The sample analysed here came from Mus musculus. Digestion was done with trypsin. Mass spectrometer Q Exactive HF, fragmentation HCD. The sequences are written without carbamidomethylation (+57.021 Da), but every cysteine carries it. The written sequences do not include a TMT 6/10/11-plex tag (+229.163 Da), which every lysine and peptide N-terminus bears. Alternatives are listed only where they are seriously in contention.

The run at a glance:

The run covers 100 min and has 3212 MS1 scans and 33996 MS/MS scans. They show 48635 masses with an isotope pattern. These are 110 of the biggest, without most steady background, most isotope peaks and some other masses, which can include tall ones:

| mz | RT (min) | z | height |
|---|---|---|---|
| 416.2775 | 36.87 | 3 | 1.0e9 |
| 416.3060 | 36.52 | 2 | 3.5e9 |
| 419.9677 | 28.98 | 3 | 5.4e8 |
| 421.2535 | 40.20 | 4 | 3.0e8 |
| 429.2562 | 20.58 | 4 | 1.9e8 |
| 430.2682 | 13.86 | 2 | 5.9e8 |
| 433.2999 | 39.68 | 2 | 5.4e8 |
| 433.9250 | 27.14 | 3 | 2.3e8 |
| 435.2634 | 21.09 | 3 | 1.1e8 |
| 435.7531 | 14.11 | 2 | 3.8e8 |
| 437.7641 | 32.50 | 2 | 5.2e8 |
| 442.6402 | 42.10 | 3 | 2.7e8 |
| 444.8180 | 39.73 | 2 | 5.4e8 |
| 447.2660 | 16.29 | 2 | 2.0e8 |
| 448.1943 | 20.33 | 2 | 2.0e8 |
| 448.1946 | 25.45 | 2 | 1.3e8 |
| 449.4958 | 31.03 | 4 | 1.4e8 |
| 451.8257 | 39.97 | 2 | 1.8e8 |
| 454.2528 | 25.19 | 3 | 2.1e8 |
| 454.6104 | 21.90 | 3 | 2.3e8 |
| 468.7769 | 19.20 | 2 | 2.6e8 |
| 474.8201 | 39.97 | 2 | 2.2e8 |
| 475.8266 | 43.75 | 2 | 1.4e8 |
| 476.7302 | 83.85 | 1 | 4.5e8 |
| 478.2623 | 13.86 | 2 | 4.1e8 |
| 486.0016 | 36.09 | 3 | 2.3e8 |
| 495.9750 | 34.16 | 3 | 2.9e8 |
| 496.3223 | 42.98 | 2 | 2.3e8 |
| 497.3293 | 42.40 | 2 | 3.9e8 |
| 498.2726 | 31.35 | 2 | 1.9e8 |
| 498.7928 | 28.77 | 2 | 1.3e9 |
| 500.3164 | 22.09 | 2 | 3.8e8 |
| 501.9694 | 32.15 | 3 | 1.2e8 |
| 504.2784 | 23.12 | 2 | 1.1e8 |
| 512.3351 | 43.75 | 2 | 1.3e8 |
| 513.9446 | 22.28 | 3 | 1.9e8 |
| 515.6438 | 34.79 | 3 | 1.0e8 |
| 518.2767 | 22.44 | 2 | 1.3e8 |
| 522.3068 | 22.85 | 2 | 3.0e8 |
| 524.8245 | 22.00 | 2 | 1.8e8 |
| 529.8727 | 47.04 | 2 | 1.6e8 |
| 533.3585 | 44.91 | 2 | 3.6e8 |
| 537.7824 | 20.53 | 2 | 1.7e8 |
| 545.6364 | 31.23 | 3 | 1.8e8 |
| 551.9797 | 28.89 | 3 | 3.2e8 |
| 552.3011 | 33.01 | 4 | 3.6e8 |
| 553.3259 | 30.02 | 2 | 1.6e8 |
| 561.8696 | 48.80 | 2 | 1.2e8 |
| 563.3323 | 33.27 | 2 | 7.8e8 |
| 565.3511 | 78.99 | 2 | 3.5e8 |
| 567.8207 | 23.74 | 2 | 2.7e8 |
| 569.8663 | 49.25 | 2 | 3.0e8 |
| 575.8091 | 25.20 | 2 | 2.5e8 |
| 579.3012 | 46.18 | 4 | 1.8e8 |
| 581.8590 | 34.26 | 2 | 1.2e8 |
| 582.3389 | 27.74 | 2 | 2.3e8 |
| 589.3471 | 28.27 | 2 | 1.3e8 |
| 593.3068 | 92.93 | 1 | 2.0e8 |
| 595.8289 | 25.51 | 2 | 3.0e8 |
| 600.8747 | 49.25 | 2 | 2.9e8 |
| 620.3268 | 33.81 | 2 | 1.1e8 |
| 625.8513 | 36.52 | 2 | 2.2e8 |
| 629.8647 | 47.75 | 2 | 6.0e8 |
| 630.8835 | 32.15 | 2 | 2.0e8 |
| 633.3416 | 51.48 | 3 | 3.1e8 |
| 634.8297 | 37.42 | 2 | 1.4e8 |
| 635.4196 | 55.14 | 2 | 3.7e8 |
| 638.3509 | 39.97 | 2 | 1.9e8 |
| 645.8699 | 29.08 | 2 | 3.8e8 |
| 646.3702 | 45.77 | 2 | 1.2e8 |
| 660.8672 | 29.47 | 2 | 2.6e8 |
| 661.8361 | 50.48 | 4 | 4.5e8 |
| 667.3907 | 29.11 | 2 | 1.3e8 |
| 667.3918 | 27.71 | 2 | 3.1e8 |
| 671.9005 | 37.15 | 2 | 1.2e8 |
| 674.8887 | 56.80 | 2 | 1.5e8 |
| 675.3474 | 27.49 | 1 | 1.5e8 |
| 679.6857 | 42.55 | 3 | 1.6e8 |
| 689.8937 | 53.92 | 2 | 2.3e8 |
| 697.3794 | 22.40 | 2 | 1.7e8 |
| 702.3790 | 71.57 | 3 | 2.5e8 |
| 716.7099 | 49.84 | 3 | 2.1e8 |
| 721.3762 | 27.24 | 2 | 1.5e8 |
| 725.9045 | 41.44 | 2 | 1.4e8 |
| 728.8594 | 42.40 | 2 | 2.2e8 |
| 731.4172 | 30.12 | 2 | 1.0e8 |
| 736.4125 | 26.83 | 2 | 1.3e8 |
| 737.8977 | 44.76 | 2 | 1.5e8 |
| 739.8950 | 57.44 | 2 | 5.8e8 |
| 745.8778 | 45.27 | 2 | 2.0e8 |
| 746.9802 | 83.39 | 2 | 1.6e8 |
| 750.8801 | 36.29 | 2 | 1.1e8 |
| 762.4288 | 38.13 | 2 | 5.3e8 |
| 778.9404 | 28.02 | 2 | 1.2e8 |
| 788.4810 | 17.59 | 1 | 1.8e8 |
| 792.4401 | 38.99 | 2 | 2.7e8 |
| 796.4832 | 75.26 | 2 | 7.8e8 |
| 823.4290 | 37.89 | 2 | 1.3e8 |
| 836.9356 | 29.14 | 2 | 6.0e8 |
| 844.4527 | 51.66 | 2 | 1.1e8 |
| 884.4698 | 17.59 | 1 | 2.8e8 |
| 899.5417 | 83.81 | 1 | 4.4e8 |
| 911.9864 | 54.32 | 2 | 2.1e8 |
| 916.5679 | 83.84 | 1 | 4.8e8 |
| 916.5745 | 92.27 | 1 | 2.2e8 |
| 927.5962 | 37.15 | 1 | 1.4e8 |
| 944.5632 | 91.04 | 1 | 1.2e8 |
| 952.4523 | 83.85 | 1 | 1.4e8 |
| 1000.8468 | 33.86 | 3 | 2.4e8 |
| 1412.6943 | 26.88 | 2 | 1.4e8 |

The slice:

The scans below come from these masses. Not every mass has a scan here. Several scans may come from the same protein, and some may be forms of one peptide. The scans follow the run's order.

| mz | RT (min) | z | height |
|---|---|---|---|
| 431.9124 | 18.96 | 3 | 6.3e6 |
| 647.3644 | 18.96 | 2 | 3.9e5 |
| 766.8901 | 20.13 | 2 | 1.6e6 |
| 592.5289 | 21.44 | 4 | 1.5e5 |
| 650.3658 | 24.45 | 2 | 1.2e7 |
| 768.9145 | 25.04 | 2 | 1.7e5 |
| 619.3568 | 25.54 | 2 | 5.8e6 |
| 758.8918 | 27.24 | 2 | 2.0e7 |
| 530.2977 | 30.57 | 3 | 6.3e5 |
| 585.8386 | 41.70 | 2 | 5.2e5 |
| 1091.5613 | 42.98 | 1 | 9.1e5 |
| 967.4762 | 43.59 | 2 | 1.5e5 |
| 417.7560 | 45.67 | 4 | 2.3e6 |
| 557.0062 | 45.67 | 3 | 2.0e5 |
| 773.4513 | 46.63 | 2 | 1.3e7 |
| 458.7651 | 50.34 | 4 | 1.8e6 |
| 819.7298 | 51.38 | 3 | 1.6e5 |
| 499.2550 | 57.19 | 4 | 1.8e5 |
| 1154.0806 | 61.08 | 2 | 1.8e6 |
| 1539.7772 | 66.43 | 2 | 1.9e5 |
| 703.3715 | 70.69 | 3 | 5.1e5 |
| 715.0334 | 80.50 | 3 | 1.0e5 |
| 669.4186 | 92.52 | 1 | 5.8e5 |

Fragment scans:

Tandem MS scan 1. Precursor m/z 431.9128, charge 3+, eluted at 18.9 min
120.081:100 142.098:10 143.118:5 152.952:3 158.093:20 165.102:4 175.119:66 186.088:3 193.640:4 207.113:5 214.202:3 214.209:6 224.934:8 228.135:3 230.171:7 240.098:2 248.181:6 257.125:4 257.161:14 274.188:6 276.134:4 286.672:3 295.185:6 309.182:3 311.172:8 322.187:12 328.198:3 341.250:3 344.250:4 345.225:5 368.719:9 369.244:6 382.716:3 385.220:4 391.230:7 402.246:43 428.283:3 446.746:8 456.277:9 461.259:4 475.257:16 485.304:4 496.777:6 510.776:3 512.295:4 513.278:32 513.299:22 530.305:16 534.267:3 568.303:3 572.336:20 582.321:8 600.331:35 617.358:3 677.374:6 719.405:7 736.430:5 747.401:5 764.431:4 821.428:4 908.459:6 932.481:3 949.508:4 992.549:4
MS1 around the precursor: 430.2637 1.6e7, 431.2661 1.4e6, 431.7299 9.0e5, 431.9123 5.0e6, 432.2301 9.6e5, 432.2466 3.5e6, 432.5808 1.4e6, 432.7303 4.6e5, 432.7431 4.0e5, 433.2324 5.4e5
ID: RSGSFQGAVR (99%)
From: Calcium-transporting ATPase (Atp2b3, A2ALL9)
What each peak is: 175.119 (y1), 274.188 (y2), 345.225 (y3), 402.246 (y4), 530.305 (y5), 677.374 (y6), 821.428 (y8), 908.459 (y9), 193.640 (b1^2), 617.358 (b4), 309.182 (b4^2), 764.431 (b5), 382.716 (b5^2), 446.746 (b6^2), 949.508 (b7), 475.257 (b7^2), 510.776 (b8^2), 158.093 (y1-NH3), 257.161 (y2-NH3), 328.198 (y3-NH3), 385.220 (y4-NH3), 513.278 (y5-NH3), 456.277 (b2-NH3), 513.299 (b3-NH3), 600.331 (b4-NH3), 747.401 (b5-NH3), 932.481 (b7-NH3), 736.430 (a5), 186.088 (internal-QG), 228.135 (internal-GAV), 257.125 (internal-QGA), 276.134 (internal-FQ), 120.081 (F immonium), 230.171 (whole tag)

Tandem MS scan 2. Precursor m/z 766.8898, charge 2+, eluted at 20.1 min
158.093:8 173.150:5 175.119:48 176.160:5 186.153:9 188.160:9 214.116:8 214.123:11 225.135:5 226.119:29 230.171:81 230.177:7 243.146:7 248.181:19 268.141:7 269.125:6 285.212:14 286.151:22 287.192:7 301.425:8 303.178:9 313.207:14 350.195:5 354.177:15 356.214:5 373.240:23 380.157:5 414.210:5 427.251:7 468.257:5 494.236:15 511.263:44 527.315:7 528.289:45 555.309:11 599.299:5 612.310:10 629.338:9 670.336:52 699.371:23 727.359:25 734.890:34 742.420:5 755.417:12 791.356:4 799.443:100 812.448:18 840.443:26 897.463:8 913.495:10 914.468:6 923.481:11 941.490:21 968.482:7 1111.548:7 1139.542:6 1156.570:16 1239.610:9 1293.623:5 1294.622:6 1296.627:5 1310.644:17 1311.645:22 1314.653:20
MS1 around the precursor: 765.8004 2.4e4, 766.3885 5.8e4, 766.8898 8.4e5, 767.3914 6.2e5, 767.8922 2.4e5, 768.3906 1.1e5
ID: M[Oxidation]NQDGLTPQQR (99%)
From: Hippocalcin-like protein 4 (Hpcal4, Q8BGZ1)
What each peak is: 175.119 (y1), 303.178 (y2), 528.289 (y4), 629.338 (y5), 742.420 (y6), 799.443 (y7), 914.468 (y8), 1156.570 (y10), 791.356 (b5), 158.093 (y1-NH3), 286.151 (y2-NH3), 414.210 (y3-NH3), 511.263 (y4-NH3), 612.310 (y5-NH3), 1139.542 (y10-NH3), 427.251 (b2-CH4SO), 555.309 (b3-CH4SO), 670.336 (b4-CH4SO), 727.359 (b5-CH4SO), 840.443 (b6-CH4SO), 941.490 (b7-CH4SO), 734.890 (parent-CH4SO^2), 354.177 (internal-PQQ), 230.171 (whole tag)

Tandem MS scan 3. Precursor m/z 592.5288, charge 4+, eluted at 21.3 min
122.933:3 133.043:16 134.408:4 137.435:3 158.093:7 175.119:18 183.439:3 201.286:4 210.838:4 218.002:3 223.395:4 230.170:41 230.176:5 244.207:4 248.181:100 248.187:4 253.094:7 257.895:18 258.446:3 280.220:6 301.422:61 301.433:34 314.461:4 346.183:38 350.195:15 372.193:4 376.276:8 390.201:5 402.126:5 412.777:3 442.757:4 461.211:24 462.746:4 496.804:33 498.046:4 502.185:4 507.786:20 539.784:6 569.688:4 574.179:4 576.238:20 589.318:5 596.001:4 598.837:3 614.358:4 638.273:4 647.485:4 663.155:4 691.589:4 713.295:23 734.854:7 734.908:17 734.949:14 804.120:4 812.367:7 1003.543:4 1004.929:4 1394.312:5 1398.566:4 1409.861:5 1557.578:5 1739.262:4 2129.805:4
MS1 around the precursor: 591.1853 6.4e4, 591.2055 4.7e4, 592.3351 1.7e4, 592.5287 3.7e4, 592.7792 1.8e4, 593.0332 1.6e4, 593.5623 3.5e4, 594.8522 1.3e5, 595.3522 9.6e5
ID: KM[Oxidation]GGDDVM[Oxidation]ACVHDDNGR (99%)
From: DOMON domain-containing protein FRRS1L (Frrs1l, B1AXV0)
What each peak is: 175.119 (y1), 346.183 (y3), 461.211 (y4), 576.238 (y5), 713.295 (y6), 812.367 (y7), 539.784 (b6^2), 589.318 (b7^2), 158.093 (y1-NH3), 402.126 (internal-DDNG), 133.043 (C(cam) immonium), 230.170 (whole tag)

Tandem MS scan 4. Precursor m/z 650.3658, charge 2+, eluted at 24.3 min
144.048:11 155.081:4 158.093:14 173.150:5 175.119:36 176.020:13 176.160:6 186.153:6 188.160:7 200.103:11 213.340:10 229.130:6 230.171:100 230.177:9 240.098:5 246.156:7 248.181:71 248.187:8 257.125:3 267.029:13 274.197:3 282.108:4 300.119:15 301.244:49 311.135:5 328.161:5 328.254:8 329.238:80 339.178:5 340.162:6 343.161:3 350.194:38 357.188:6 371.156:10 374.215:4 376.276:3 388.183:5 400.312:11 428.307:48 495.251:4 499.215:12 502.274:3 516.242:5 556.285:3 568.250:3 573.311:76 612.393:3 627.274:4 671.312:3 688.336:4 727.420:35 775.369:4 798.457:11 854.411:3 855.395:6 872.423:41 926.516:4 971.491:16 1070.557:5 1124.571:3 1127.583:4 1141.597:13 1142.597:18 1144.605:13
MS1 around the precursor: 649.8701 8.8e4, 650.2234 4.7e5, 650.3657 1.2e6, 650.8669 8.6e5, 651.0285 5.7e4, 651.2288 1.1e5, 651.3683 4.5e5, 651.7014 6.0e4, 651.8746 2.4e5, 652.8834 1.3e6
ID: VVPSDAQQAR (99%)
From: Metabotropic glutamate receptor 5 (Grm5, Q3UVX5)
What each peak is: 175.119 (y1), 246.156 (y2), 374.215 (y3), 502.274 (y4), 573.311 (y5), 688.336 (y6), 775.369 (y7), 872.423 (y8), 971.491 (y9), 329.238 (b1), 428.307 (b2), 612.393 (b4), 727.420 (b5), 798.457 (b6), 926.516 (b7), 158.093 (y1-NH3), 229.130 (y2-NH3), 357.188 (y3-NH3), 556.285 (y5-NH3), 671.312 (y6-NH3), 854.411 (y8-H2O), 855.395 (y8-NH3), 301.244 (a1), 400.312 (a2), 200.103 (internal-AQ), 257.125 (internal-QQ), 282.108 (internal-PSD-H2O), 300.119 (internal-PSD), 328.161 (internal-AQQ), 371.156 (internal-PSDA), 499.215 (internal-PSDAQ), 627.274 (internal-PSDAQQ), 230.171 (whole tag)

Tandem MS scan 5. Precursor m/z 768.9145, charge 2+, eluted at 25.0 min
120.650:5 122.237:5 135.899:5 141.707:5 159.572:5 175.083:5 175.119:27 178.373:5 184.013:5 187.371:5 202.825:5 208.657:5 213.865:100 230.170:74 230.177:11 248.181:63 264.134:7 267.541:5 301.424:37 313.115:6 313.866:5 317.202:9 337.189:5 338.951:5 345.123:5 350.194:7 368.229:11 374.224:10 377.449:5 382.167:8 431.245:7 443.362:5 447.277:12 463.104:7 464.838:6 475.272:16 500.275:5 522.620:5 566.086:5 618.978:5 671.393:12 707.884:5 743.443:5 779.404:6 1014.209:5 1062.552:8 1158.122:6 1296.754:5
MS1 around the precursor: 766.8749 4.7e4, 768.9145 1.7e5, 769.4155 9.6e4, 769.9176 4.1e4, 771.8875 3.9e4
ID: SGTPVHCPSPIR (90%)
From: BAG family molecular chaperone regulator 3 (Bag3, Q9JLV1)
What each peak is: 175.119 (y1), 1062.552 (y9), 317.202 (b1), 374.224 (b2), 475.272 (b3), 671.393 (b5), 368.229 (y3-NH3), 447.277 (a3), 230.170 (whole tag)

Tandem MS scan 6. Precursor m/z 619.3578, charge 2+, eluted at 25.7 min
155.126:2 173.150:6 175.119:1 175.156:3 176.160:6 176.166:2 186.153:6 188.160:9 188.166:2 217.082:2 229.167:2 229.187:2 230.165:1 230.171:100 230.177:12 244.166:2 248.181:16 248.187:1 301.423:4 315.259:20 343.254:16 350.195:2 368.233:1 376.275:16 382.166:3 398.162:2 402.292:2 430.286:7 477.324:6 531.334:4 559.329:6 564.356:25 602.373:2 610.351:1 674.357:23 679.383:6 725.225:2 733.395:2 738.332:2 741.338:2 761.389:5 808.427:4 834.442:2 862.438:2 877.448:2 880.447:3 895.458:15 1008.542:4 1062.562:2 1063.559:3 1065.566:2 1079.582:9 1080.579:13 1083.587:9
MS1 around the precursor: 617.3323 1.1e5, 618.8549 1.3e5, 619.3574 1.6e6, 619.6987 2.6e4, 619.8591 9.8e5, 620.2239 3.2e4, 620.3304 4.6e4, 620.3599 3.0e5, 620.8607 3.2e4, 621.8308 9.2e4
ID: ISEDSTK (99%)
From: DmX-like protein 2 (Dmxl2, Q8BPN8)
What each peak is: 376.275 (y1), 477.324 (y2), 564.356 (y3), 679.383 (y4), 808.427 (y5), 895.458 (y6), 343.254 (b1), 430.286 (b2), 559.329 (b3), 674.357 (b4), 761.389 (b5), 862.438 (b6), 877.448 (y6-H2O), 315.259 (a1), 402.292 (a2), 531.334 (a3), 733.395 (a5), 834.442 (a6), 610.351 (parent-H2O^2), 230.171 (whole tag)

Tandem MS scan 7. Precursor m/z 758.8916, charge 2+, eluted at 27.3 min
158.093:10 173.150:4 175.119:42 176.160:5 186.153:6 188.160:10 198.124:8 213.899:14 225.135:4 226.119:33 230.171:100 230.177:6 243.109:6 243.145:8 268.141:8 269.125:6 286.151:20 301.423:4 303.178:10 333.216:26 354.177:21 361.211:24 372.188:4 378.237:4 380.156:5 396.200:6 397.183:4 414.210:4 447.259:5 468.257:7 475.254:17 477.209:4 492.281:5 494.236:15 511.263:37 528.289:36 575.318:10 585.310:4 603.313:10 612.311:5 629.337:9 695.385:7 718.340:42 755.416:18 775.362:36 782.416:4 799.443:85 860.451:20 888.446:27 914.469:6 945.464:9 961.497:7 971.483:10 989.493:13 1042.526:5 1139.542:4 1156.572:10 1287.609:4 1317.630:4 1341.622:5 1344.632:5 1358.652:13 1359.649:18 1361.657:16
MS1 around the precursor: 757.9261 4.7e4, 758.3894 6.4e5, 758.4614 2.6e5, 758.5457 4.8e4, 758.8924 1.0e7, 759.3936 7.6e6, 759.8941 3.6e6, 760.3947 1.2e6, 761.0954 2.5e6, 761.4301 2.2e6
Relative to scan 2, this peptide measures about 16.00 Da lighter. The peaks in common include that scan's y1, y2, y4, y5, y7, y8 and y10. Shifted by that mass: scan 2's b5 to 775.362.
ID: MNQDGLTPQQR (99%)
From: Hippocalcin-like protein 4 (Hpcal4, Q8BGZ1)
What each peak is: 175.119 (y1), 303.178 (y2), 528.289 (y4), 629.337 (y5), 799.443 (y7), 914.469 (y8), 1042.526 (y9), 1156.572 (y10), 361.211 (b1), 475.254 (b2), 603.313 (b3), 718.340 (b4), 775.362 (b5), 888.446 (b6), 989.493 (b7), 158.093 (y1-NH3), 286.151 (y2-NH3), 414.210 (y3-NH3), 511.263 (y4-NH3), 612.311 (y5-NH3), 782.416 (y7-NH3), 1139.542 (y10-NH3), 971.483 (b7-H2O), 333.216 (a1), 447.259 (a2), 575.318 (a3), 860.451 (a6), 961.497 (a7), 198.124 (internal-PQ-CO), 226.119 (internal-PQ), 243.109 (internal-NQ), 354.177 (internal-PQQ), 230.171 (whole tag)

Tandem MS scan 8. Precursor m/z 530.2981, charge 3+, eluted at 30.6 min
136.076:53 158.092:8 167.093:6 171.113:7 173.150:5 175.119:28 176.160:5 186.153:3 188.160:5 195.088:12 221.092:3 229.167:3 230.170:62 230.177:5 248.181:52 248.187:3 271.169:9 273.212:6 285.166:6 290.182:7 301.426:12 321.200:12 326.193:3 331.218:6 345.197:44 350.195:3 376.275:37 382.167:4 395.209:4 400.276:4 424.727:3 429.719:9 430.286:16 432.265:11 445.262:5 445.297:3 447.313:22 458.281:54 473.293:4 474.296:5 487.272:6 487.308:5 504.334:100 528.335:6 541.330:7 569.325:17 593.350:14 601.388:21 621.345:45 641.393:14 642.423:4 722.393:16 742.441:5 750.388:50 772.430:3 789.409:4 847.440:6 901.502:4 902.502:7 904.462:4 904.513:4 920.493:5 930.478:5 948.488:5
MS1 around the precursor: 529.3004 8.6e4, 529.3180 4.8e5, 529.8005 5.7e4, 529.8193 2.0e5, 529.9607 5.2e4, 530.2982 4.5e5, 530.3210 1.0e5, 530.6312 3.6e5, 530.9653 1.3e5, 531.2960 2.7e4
ID: DLYEPTHGAK (99%)
From: Bifunctional 3'-phosphoadenosine 5'-phosphosulfate synthase 1 (Papss1, Q60967)
What each peak is: 376.275 (y1), 447.313 (y2), 504.334 (y3), 641.393 (y4), 321.200 (y4^2), 742.441 (y5), 345.197 (b1), 458.281 (b2), 621.345 (b3), 750.388 (b4), 847.440 (b5), 948.488 (b6), 487.308 (y3-NH3), 930.478 (b6-H2O), 430.286 (a2), 593.350 (a3), 722.393 (a4), 920.493 (a6), 167.093 (internal-HG-CO), 195.088 (internal-HG), 136.076 (Y immonium), 230.170 (whole tag)

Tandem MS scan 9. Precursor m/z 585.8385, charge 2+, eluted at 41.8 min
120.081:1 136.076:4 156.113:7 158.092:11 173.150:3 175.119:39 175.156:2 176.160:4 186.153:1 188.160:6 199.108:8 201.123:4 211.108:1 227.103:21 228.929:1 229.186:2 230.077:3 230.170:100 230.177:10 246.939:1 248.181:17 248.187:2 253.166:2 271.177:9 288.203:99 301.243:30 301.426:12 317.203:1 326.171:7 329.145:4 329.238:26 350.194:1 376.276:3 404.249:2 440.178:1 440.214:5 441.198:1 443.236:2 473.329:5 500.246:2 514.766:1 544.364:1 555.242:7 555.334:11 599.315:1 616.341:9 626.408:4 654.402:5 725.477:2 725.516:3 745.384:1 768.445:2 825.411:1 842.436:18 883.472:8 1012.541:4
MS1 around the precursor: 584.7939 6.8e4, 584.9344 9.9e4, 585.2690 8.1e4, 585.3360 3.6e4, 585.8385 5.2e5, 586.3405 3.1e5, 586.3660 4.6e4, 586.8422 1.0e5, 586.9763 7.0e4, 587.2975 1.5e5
ID: VPEVNDLR (99%)
From: Carbohydrate sulfotransferase 1 (Chst1, Q9EQC0)
What each peak is: 175.119 (y1), 288.203 (y2), 616.341 (y5), 745.384 (y6), 842.436 (y7), 329.238 (b1), 555.334 (b3), 654.402 (b4), 768.445 (b5), 883.472 (b6), 158.092 (y1-NH3), 271.177 (y2-NH3), 500.246 (y4-NH3), 599.315 (y5-NH3), 825.411 (y7-NH3), 301.243 (a1), 626.408 (a4), 199.108 (internal-PE-CO), 227.103 (internal-PE), 230.077 (internal-ND), 326.171 (internal-PEV), 329.145 (internal-VND), 440.214 (internal-PEVN), 555.242 (internal-PEVND), 230.170 (whole tag)

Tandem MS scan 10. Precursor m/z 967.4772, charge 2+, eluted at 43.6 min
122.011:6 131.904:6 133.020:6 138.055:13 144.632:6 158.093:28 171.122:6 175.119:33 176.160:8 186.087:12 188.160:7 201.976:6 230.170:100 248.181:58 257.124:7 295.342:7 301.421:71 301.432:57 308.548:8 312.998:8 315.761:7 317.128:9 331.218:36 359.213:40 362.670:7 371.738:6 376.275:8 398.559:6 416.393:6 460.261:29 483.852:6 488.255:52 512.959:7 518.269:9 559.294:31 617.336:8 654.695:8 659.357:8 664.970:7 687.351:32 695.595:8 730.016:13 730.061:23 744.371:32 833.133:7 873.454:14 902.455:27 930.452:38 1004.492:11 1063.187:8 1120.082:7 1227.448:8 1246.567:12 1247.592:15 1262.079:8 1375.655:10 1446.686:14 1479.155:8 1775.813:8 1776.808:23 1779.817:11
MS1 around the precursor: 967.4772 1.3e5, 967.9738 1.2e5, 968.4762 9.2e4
ID: EEAQGWMGQAVQGGTR (99%)
From: RING finger protein 112 (Rnf112, Q96DY5)
What each peak is: 175.119 (y1), 518.269 (y5), 617.336 (y6), 873.454 (y9), 1004.492 (y10), 1247.592 (y12), 1375.655 (y13), 1446.686 (y14), 359.213 (b1), 488.255 (b2), 559.294 (b3), 687.351 (b4), 744.371 (b5), 930.452 (b6), 1246.567 (b9), 158.093 (y1-NH3), 331.218 (a1), 460.261 (a2), 659.357 (a4), 902.455 (a6), 186.087 (internal-QG), 257.124 (internal-AQG), 317.128 (internal-MGQ), 230.170 (whole tag)

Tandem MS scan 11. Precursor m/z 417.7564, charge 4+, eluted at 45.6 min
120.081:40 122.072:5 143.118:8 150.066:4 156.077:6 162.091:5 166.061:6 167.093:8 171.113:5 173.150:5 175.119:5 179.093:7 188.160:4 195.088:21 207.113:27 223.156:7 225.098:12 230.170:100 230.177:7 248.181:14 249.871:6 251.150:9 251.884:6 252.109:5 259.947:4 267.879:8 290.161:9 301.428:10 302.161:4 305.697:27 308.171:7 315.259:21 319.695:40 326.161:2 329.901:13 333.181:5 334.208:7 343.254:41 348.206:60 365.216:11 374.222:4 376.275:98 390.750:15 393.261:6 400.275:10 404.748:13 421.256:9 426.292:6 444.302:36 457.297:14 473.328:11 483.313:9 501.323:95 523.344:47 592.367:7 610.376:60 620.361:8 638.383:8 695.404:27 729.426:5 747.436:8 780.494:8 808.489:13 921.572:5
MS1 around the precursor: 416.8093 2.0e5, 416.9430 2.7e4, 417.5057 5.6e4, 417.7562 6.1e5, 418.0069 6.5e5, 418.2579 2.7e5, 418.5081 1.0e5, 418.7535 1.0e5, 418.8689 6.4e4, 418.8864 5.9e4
ID: LTGHGLIHSFK (99%)
From: DmX-like protein 2 (Dmxl2, Q8BPN8)
What each peak is: 376.275 (y1), 523.344 (y2), 610.376 (y3), 747.436 (y4), 374.222 (y4^2), 343.254 (b1), 444.302 (b2), 501.323 (b3), 638.383 (b4), 319.695 (b4^2), 695.404 (b5), 348.206 (b5^2), 808.489 (b6), 404.748 (b6^2), 921.572 (b7), 592.367 (y3-H2O), 729.426 (y4-H2O), 365.216 (y4-H2O^2), 426.292 (b2-H2O), 483.313 (b3-H2O), 315.259 (a1), 473.328 (a3), 780.494 (a6), 143.118 (internal-GL-CO), 167.093 (internal-GH-CO), 171.113 (internal-GL), 195.088 (internal-GH), 223.156 (internal-IH-CO), 225.098 (internal-HS), 251.150 (internal-IH), 252.109 (internal-GHG), 308.171 (internal-HGL), 421.256 (internal-HGLI), 120.081 (F immonium), 230.170 (whole tag)

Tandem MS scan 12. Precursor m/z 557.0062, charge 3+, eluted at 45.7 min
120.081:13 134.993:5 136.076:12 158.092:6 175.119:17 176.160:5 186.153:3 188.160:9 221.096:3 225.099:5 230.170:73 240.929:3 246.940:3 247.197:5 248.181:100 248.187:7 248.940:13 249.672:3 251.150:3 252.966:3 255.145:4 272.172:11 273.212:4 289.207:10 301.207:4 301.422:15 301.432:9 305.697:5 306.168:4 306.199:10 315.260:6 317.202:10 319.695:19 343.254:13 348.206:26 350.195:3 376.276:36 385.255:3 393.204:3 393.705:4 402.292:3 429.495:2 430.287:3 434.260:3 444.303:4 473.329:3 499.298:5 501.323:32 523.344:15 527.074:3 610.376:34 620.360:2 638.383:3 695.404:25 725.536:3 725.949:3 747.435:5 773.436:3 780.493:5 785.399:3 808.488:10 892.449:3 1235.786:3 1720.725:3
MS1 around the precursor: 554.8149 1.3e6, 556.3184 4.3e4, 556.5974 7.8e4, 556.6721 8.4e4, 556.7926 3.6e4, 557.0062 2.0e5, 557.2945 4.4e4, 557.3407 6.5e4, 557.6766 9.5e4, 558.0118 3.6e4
ID: LTGHGLIHSFK selected as M+1 (99%)
From: DmX-like protein 2 (Dmxl2, Q8BPN8)
What each peak is: 376.276 (y1), 523.344 (y2), 610.376 (y3), 747.435 (y4), 343.254 (b1), 444.303 (b2), 501.323 (b3), 638.383 (b4), 319.695 (b4^2), 695.404 (b5), 348.206 (b5^2), 808.488 (b6), 315.260 (a1), 473.329 (a3), 780.493 (a6), 120.081 (F immonium), 230.170 (whole tag)

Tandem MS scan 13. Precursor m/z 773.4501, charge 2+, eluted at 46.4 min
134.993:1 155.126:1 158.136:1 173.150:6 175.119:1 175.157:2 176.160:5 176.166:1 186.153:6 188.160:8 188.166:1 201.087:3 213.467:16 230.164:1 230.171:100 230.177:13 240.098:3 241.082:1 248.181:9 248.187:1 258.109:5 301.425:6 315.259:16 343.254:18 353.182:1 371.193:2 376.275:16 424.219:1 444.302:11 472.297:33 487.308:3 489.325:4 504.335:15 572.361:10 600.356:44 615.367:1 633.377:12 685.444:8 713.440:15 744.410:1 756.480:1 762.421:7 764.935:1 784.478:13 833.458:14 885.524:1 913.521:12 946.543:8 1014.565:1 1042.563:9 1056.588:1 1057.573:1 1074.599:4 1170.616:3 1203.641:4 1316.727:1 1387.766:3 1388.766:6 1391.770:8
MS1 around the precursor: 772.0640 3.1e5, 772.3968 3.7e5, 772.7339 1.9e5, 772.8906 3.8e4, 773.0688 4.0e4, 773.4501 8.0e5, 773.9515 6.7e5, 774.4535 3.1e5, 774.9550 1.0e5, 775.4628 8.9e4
ID: LEQIAEEQK (99%)
From: RNA-binding protein Raly (Raly, Q64012)
What each peak is: 376.275 (y1), 504.335 (y2), 633.377 (y3), 762.421 (y4), 833.458 (y5), 946.543 (y6), 1074.599 (y7), 1203.641 (y8), 343.254 (b1), 472.297 (b2), 600.356 (b3), 713.440 (b4), 784.478 (b5), 913.521 (b6), 1042.563 (b7), 1170.616 (b8), 487.308 (y2-NH3), 615.367 (y3-H2O), 744.410 (y4-H2O), 1056.588 (y7-H2O), 1057.573 (y7-NH3), 315.259 (a1), 444.302 (a2), 572.361 (a3), 685.444 (a4), 756.480 (a5), 885.524 (a6), 1014.565 (a7), 764.935 (parent-NH3^2), 201.087 (internal-AE), 240.098 (internal-EQ-H2O), 258.109 (internal-EQ), 353.182 (internal-EQI-H2O), 371.193 (internal-EQI), 230.171 (whole tag)

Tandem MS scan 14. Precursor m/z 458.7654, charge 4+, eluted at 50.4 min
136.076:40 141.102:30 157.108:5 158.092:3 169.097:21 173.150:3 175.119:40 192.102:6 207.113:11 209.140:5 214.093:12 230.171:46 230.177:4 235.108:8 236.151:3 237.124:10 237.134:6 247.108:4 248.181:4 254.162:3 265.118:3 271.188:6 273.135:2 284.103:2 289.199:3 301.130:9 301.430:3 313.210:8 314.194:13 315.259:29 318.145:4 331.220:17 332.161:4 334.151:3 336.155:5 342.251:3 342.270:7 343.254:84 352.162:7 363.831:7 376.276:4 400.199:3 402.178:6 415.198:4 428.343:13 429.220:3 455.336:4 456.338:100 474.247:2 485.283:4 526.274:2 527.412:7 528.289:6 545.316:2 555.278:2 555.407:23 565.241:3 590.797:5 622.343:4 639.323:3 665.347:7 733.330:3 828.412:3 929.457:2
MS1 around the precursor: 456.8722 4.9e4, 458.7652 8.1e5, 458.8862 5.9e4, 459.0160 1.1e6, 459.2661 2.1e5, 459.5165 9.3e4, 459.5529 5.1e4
ID: LLVPAYTYHVDRR (99%)
From: Sialidase-4 (Neu4, Q8BZL1)
What each peak is: 175.119 (y1), 331.220 (y2), 545.316 (y4), 555.278 (y8^2), 590.797 (y9^2), 639.323 (y10^2), 343.254 (b1), 456.338 (b2), 555.407 (b3), 157.108 (y1-H2O), 158.092 (y1-NH3), 313.210 (y2-H2O), 314.194 (y2-NH3), 429.220 (y3-NH3), 528.289 (y4-NH3), 665.347 (y5-NH3), 828.412 (y6-NH3), 929.457 (y7-NH3), 315.259 (a1), 428.343 (a2), 527.412 (a3), 141.102 (internal-PA-CO), 169.097 (internal-PA), 207.113 (internal-AY-CO), 209.140 (internal-HV-CO), 235.108 (internal-AY), 237.124 (internal-YT-CO), 237.134 (internal-HV), 247.108 (internal-YT-H2O), 265.118 (internal-YT), 273.135 (internal-YH-CO), 301.130 (internal-YH), 318.145 (internal-AYT-H2O), 332.161 (internal-PAY), 336.155 (internal-AYT), 352.162 (internal-HVD), 400.199 (internal-YHV), 402.178 (internal-TYH), 565.241 (internal-YTYH), 733.330 (internal-PAYTYH), 136.076 (Y immonium), 230.171 (whole tag)

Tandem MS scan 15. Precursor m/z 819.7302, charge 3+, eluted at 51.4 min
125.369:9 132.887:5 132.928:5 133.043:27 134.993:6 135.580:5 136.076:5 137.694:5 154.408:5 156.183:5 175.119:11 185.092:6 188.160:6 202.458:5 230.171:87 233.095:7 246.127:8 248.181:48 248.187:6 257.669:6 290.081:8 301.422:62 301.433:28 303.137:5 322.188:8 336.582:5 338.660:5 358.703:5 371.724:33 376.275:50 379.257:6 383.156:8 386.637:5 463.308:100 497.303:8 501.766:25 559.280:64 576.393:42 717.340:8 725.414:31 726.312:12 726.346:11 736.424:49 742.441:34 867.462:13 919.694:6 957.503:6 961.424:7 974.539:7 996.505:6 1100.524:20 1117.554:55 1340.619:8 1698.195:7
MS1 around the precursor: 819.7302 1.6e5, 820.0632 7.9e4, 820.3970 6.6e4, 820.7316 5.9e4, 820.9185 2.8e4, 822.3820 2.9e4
ID: QRLDMEDPSCEMCLSK (99%)
From: Activin receptor type-1B (Acvr1b, Q61271)
What each peak is: 376.275 (y1), 463.308 (y2), 576.393 (y3), 736.424 (y4), 867.462 (y5), 996.505 (y6), 1340.619 (y9), 257.669 (b2^2), 742.441 (b4), 371.724 (b4^2), 501.766 (b6^2), 1117.554 (b7), 559.280 (b7^2), 497.303 (b2-NH3), 725.414 (b4-NH3), 1100.524 (b7-NH3), 185.092 (internal-PS), 290.081 (internal-CE), 133.043 (C(cam) immonium), 230.171 (whole tag)

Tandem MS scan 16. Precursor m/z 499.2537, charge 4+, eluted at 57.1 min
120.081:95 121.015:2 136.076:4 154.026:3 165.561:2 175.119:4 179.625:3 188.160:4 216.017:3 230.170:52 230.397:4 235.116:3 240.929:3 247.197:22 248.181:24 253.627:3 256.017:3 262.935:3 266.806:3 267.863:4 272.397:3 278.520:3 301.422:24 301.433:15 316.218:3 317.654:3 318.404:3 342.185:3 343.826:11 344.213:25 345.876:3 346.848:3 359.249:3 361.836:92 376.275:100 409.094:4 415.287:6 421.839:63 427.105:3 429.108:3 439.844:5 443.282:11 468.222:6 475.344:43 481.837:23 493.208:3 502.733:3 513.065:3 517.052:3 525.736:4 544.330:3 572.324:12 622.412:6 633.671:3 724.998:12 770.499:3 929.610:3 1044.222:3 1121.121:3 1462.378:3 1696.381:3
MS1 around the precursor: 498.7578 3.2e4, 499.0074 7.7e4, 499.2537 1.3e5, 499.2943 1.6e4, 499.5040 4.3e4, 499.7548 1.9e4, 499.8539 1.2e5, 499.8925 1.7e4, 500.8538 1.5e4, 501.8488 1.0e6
ID: unassigned

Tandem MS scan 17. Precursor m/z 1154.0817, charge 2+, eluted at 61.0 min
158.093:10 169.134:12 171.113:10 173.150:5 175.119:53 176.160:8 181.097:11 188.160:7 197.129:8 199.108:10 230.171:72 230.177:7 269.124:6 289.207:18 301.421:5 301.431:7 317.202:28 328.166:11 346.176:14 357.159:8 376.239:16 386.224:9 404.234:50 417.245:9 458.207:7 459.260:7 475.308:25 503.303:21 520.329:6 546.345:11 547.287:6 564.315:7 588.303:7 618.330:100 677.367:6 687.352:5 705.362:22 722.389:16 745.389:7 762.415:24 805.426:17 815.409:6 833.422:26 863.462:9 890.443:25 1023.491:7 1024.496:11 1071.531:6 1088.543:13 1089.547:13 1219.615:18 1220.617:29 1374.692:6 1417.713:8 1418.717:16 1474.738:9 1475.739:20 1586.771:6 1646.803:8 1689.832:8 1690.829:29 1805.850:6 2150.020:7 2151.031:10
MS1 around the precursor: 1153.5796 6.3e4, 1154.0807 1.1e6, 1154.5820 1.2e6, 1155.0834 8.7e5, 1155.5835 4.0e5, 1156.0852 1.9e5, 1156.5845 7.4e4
ID: SSVDSQGPTPVCTPTFLER (99%)
From: MKI67 FHA domain-interacting nucleolar phosphoprotein (Nifk, Q91VE6)
What each peak is: 175.119 (y1), 417.245 (y3), 564.315 (y4), 762.415 (y6), 863.462 (y7), 1023.491 (y8), 1219.615 (y10), 1417.713 (y12), 1474.738 (y13), 1689.832 (y15), 317.202 (b1), 404.234 (b2), 503.303 (b3), 618.330 (b4), 705.362 (b5), 833.422 (b6), 890.443 (b7), 1088.543 (b9), 158.093 (y1-NH3), 547.287 (y4-NH3), 745.389 (y6-NH3), 386.224 (b2-H2O), 687.352 (b5-H2O), 815.409 (b6-H2O), 289.207 (a1), 376.239 (a2), 475.308 (a3), 677.367 (a5), 805.426 (a6), 169.134 (internal-PV-CO), 171.113 (internal-PT-CO), 181.097 (internal-PT-H2O), 197.129 (internal-PV), 199.108 (internal-PT), 328.166 (internal-PTF-H2O), 346.176 (internal-PTF), 357.159 (internal-PVC), 458.207 (internal-TPVC), 459.260 (internal-PTFL), 588.303 (internal-PTFLE), 230.171 (whole tag), 1089.547 (b9 M+1)

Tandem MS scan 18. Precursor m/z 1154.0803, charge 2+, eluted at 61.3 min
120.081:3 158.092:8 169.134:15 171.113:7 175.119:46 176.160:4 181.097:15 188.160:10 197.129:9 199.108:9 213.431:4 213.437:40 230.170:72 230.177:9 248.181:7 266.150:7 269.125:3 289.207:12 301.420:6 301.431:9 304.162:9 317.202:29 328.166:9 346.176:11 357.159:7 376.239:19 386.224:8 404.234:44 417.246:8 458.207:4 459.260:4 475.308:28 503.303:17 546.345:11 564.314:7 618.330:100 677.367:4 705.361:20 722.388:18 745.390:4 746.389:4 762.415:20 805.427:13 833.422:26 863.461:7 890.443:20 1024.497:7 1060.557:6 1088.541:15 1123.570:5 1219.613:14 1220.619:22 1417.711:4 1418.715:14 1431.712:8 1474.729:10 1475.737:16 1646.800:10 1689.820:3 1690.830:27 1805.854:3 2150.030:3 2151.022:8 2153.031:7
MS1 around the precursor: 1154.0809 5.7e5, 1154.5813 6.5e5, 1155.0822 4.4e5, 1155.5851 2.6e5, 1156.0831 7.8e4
The same precursor as scan 17 and at about the same time. Shared peaks include scan 17's y3, y4, y6, y7, y10, y12, y13 and y15.
ID: SSVDSQGPTPVCTPTFLER (99%)
From: MKI67 FHA domain-interacting nucleolar phosphoprotein (Nifk, Q91VE6)
What each peak is: 175.119 (y1), 304.162 (y2), 417.246 (y3), 564.314 (y4), 762.415 (y6), 863.461 (y7), 1219.613 (y10), 1417.711 (y12), 1474.729 (y13), 1689.820 (y15), 317.202 (b1), 404.234 (b2), 503.303 (b3), 618.330 (b4), 705.361 (b5), 833.422 (b6), 890.443 (b7), 1088.541 (b9), 158.092 (y1-NH3), 745.390 (y6-NH3), 386.224 (b2-H2O), 289.207 (a1), 376.239 (a2), 475.308 (a3), 677.367 (a5), 805.427 (a6), 169.134 (internal-PV-CO), 171.113 (internal-PT-CO), 181.097 (internal-PT-H2O), 197.129 (internal-PV), 199.108 (internal-PT), 328.166 (internal-PTF-H2O), 346.176 (internal-PTF), 357.159 (internal-PVC), 458.207 (internal-TPVC), 459.260 (internal-PTFL), 120.081 (F immonium), 230.170 (whole tag), 1220.619 (y10 M+1), 1475.737 (y13 M+1)

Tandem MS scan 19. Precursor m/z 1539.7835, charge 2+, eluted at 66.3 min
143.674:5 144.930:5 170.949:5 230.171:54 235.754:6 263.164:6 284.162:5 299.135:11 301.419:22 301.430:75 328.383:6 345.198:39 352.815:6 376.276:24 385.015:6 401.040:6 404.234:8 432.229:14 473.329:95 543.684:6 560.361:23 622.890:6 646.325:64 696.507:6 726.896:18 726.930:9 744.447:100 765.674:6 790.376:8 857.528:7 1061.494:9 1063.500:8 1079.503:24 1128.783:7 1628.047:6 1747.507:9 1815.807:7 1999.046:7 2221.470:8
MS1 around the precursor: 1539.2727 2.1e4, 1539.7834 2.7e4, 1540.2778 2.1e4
ID: DSVDSGSTTPNSPVSESALCIPSSPK selected as M+1 (90%)
From: Metabotropic glutamate receptor 5 (Grm5, Q3UVX5)
What each peak is: 376.276 (y1), 473.329 (y2), 560.361 (y3), 744.447 (y5), 857.528 (y6), 1999.046 (y17), 345.198 (b1), 432.229 (b2), 646.325 (b4), 790.376 (b6), 1079.503 (b9), 1061.494 (b9-H2O), 404.234 (a2), 284.162 (internal-SPV), 299.135 (internal-PNS), 230.171 (whole tag)

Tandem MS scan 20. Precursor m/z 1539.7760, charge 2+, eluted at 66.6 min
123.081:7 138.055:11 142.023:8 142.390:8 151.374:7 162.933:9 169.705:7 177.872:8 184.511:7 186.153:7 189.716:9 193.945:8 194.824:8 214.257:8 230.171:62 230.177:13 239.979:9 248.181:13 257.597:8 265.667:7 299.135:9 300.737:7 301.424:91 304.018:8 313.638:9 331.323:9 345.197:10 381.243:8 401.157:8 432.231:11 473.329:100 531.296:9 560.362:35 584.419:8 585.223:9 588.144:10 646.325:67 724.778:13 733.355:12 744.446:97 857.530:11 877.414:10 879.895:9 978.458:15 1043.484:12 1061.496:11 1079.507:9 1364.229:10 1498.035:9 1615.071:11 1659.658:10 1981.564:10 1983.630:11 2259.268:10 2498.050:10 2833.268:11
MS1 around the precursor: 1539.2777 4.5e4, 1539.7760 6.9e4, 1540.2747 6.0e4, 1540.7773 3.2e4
ID: DSVDSGSTTPNSPVSESALCIPSSPK selected as M+1 (90%)
From: Metabotropic glutamate receptor 5 (Grm5, Q3UVX5)
What each peak is: 473.329 (y2), 560.362 (y3), 744.446 (y5), 857.530 (y6), 345.197 (b1), 432.231 (b2), 531.296 (b3), 646.325 (b4), 733.355 (b5), 877.414 (b7), 978.458 (b8), 1079.507 (b9), 1061.496 (b9-H2O), 299.135 (internal-PNS), 230.171 (whole tag)

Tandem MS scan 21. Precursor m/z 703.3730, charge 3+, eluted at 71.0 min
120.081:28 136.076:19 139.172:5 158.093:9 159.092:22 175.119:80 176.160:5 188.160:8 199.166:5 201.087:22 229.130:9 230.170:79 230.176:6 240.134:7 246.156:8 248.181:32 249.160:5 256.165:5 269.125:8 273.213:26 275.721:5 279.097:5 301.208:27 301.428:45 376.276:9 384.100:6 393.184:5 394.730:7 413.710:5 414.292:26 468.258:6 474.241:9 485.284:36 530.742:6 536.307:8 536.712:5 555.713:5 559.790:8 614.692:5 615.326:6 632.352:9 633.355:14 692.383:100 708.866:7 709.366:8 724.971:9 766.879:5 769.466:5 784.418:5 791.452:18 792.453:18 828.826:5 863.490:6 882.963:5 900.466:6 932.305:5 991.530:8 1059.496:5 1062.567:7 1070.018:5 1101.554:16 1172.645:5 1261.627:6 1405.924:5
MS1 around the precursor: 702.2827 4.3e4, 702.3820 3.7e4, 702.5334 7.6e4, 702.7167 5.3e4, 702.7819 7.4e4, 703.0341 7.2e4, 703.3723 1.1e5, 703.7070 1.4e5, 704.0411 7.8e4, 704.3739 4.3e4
ID: ALYDVAEAEERFPAAAR (99%)
From: Metabotropic glutamate receptor 5 (Grm5, Q3UVX5)
What each peak is: 175.119 (y1), 246.156 (y2), 485.284 (y5), 632.352 (y6), 394.730 (y7^2), 708.866 (y13^2), 301.208 (b1), 414.292 (b2), 692.383 (b4), 791.452 (b5), 991.530 (b7), 1062.567 (b8), 158.093 (y1-NH3), 229.130 (y2-NH3), 468.258 (y5-NH3), 615.326 (y6-NH3), 900.466 (y8-NH3), 273.213 (a1), 201.087 (internal-AE), 240.134 (internal-PAA), 279.097 (internal-YD), 120.081 (F immonium), 136.076 (Y immonium), 230.170 (whole tag), 709.366 (y13^2 M+1)

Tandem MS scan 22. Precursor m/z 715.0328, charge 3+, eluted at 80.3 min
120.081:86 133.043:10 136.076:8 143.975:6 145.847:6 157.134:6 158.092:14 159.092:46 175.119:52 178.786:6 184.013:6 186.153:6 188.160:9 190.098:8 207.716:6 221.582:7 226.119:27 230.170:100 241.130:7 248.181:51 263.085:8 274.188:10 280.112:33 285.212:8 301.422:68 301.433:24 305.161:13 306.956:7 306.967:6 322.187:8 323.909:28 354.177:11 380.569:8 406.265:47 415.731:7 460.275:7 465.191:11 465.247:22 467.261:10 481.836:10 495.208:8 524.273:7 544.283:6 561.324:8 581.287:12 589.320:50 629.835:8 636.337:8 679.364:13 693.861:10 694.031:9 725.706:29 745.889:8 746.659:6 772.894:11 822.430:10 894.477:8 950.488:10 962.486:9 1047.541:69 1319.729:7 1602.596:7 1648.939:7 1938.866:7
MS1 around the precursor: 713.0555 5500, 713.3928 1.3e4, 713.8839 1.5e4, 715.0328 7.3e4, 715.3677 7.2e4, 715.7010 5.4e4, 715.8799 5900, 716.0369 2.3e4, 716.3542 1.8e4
ID: M[Oxidation]FEWTRPQQLVCFR (99%)
From: DmX-like protein 2 (Dmxl2, Q8BPN8)
What each peak is: 175.119 (y1), 322.187 (y2), 581.287 (y4), 822.430 (y6), 950.488 (y7), 1047.541 (y8), 745.889 (y11^2), 524.273 (b2), 158.092 (y1-NH3), 305.161 (y2-NH3), 465.191 (y3-NH3), 460.275 (b2-CH4SO), 589.320 (b3-CH4SO), 772.894 (b10-H2O^2), 354.177 (internal-PQQ), 467.261 (internal-PQQL), 120.081 (F immonium), 133.043 (C(cam) immonium), 159.092 (W immonium), 230.170 (whole tag)

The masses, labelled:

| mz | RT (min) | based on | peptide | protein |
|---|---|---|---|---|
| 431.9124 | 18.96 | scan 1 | RSGSFQGAVR | Atp2b3 |
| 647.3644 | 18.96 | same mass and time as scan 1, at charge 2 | RSGSFQGAVR | Atp2b3 |
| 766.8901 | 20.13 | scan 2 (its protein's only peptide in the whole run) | M[Oxidation]NQDGLTPQQR | Hpcal4 (rests on one peptide) |
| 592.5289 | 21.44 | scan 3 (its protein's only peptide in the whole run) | KM[Oxidation]GGDDVM[Oxidation]ACVHDDNGR | Frrs1l (rests on one peptide) |
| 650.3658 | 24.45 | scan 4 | VVPSDAQQAR | Grm5 |
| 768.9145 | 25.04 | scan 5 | SGTPVHCPSPIR | Bag3 |
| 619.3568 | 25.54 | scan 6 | ISEDSTK | Dmxl2 |
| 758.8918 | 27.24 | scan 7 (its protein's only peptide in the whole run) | MNQDGLTPQQR | Hpcal4 (rests on one peptide) |
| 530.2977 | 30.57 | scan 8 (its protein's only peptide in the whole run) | DLYEPTHGAK | Papss1 (rests on one peptide) |
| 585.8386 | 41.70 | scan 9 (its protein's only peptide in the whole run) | VPEVNDLR | Chst1 (rests on one peptide) |
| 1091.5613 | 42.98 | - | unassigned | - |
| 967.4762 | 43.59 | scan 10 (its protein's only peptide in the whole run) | EEAQGWMGQAVQGGTR | Rnf112 (rests on one peptide) |
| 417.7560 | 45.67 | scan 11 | LTGHGLIHSFK | Dmxl2 |
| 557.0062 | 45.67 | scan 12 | LTGHGLIHSFK selected as M+1 | Dmxl2 |
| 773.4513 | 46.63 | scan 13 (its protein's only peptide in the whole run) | LEQIAEEQK | Raly (rests on one peptide) |
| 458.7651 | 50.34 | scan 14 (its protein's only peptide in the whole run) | LLVPAYTYHVDRR | Neu4 (rests on one peptide) |
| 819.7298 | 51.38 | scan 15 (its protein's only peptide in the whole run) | QRLDMEDPSCEMCLSK | Acvr1b (rests on one peptide) |
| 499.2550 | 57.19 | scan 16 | unassigned | - |
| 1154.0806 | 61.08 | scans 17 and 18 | SSVDSQGPTPVCTPTFLER | Nifk |
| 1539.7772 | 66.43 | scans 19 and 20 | DSVDSGSTTPNSPVSESALCIPSSPK selected as M+1 | Grm5 |
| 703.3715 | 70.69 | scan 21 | ALYDVAEAEERFPAAAR | Grm5 |
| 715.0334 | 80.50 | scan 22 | M[Oxidation]FEWTRPQQLVCFR | Dmxl2 |
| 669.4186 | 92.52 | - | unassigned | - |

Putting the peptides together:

- Scans 4, 19, 20 and 21: 3 peptides of Metabotropic glutamate receptor 5 (Grm5, Q3UVX5). These scans cover residues 190-199, 995-1011 and 1162-1187 of its 1203 residues.
- Scans 6, 11, 12 and 22: 3 peptides of DmX-like protein 2 (Dmxl2, Q8BPN8). These scans cover residues 1444-1450, 2785-2798 and 2967-2977 of its 3032 residues.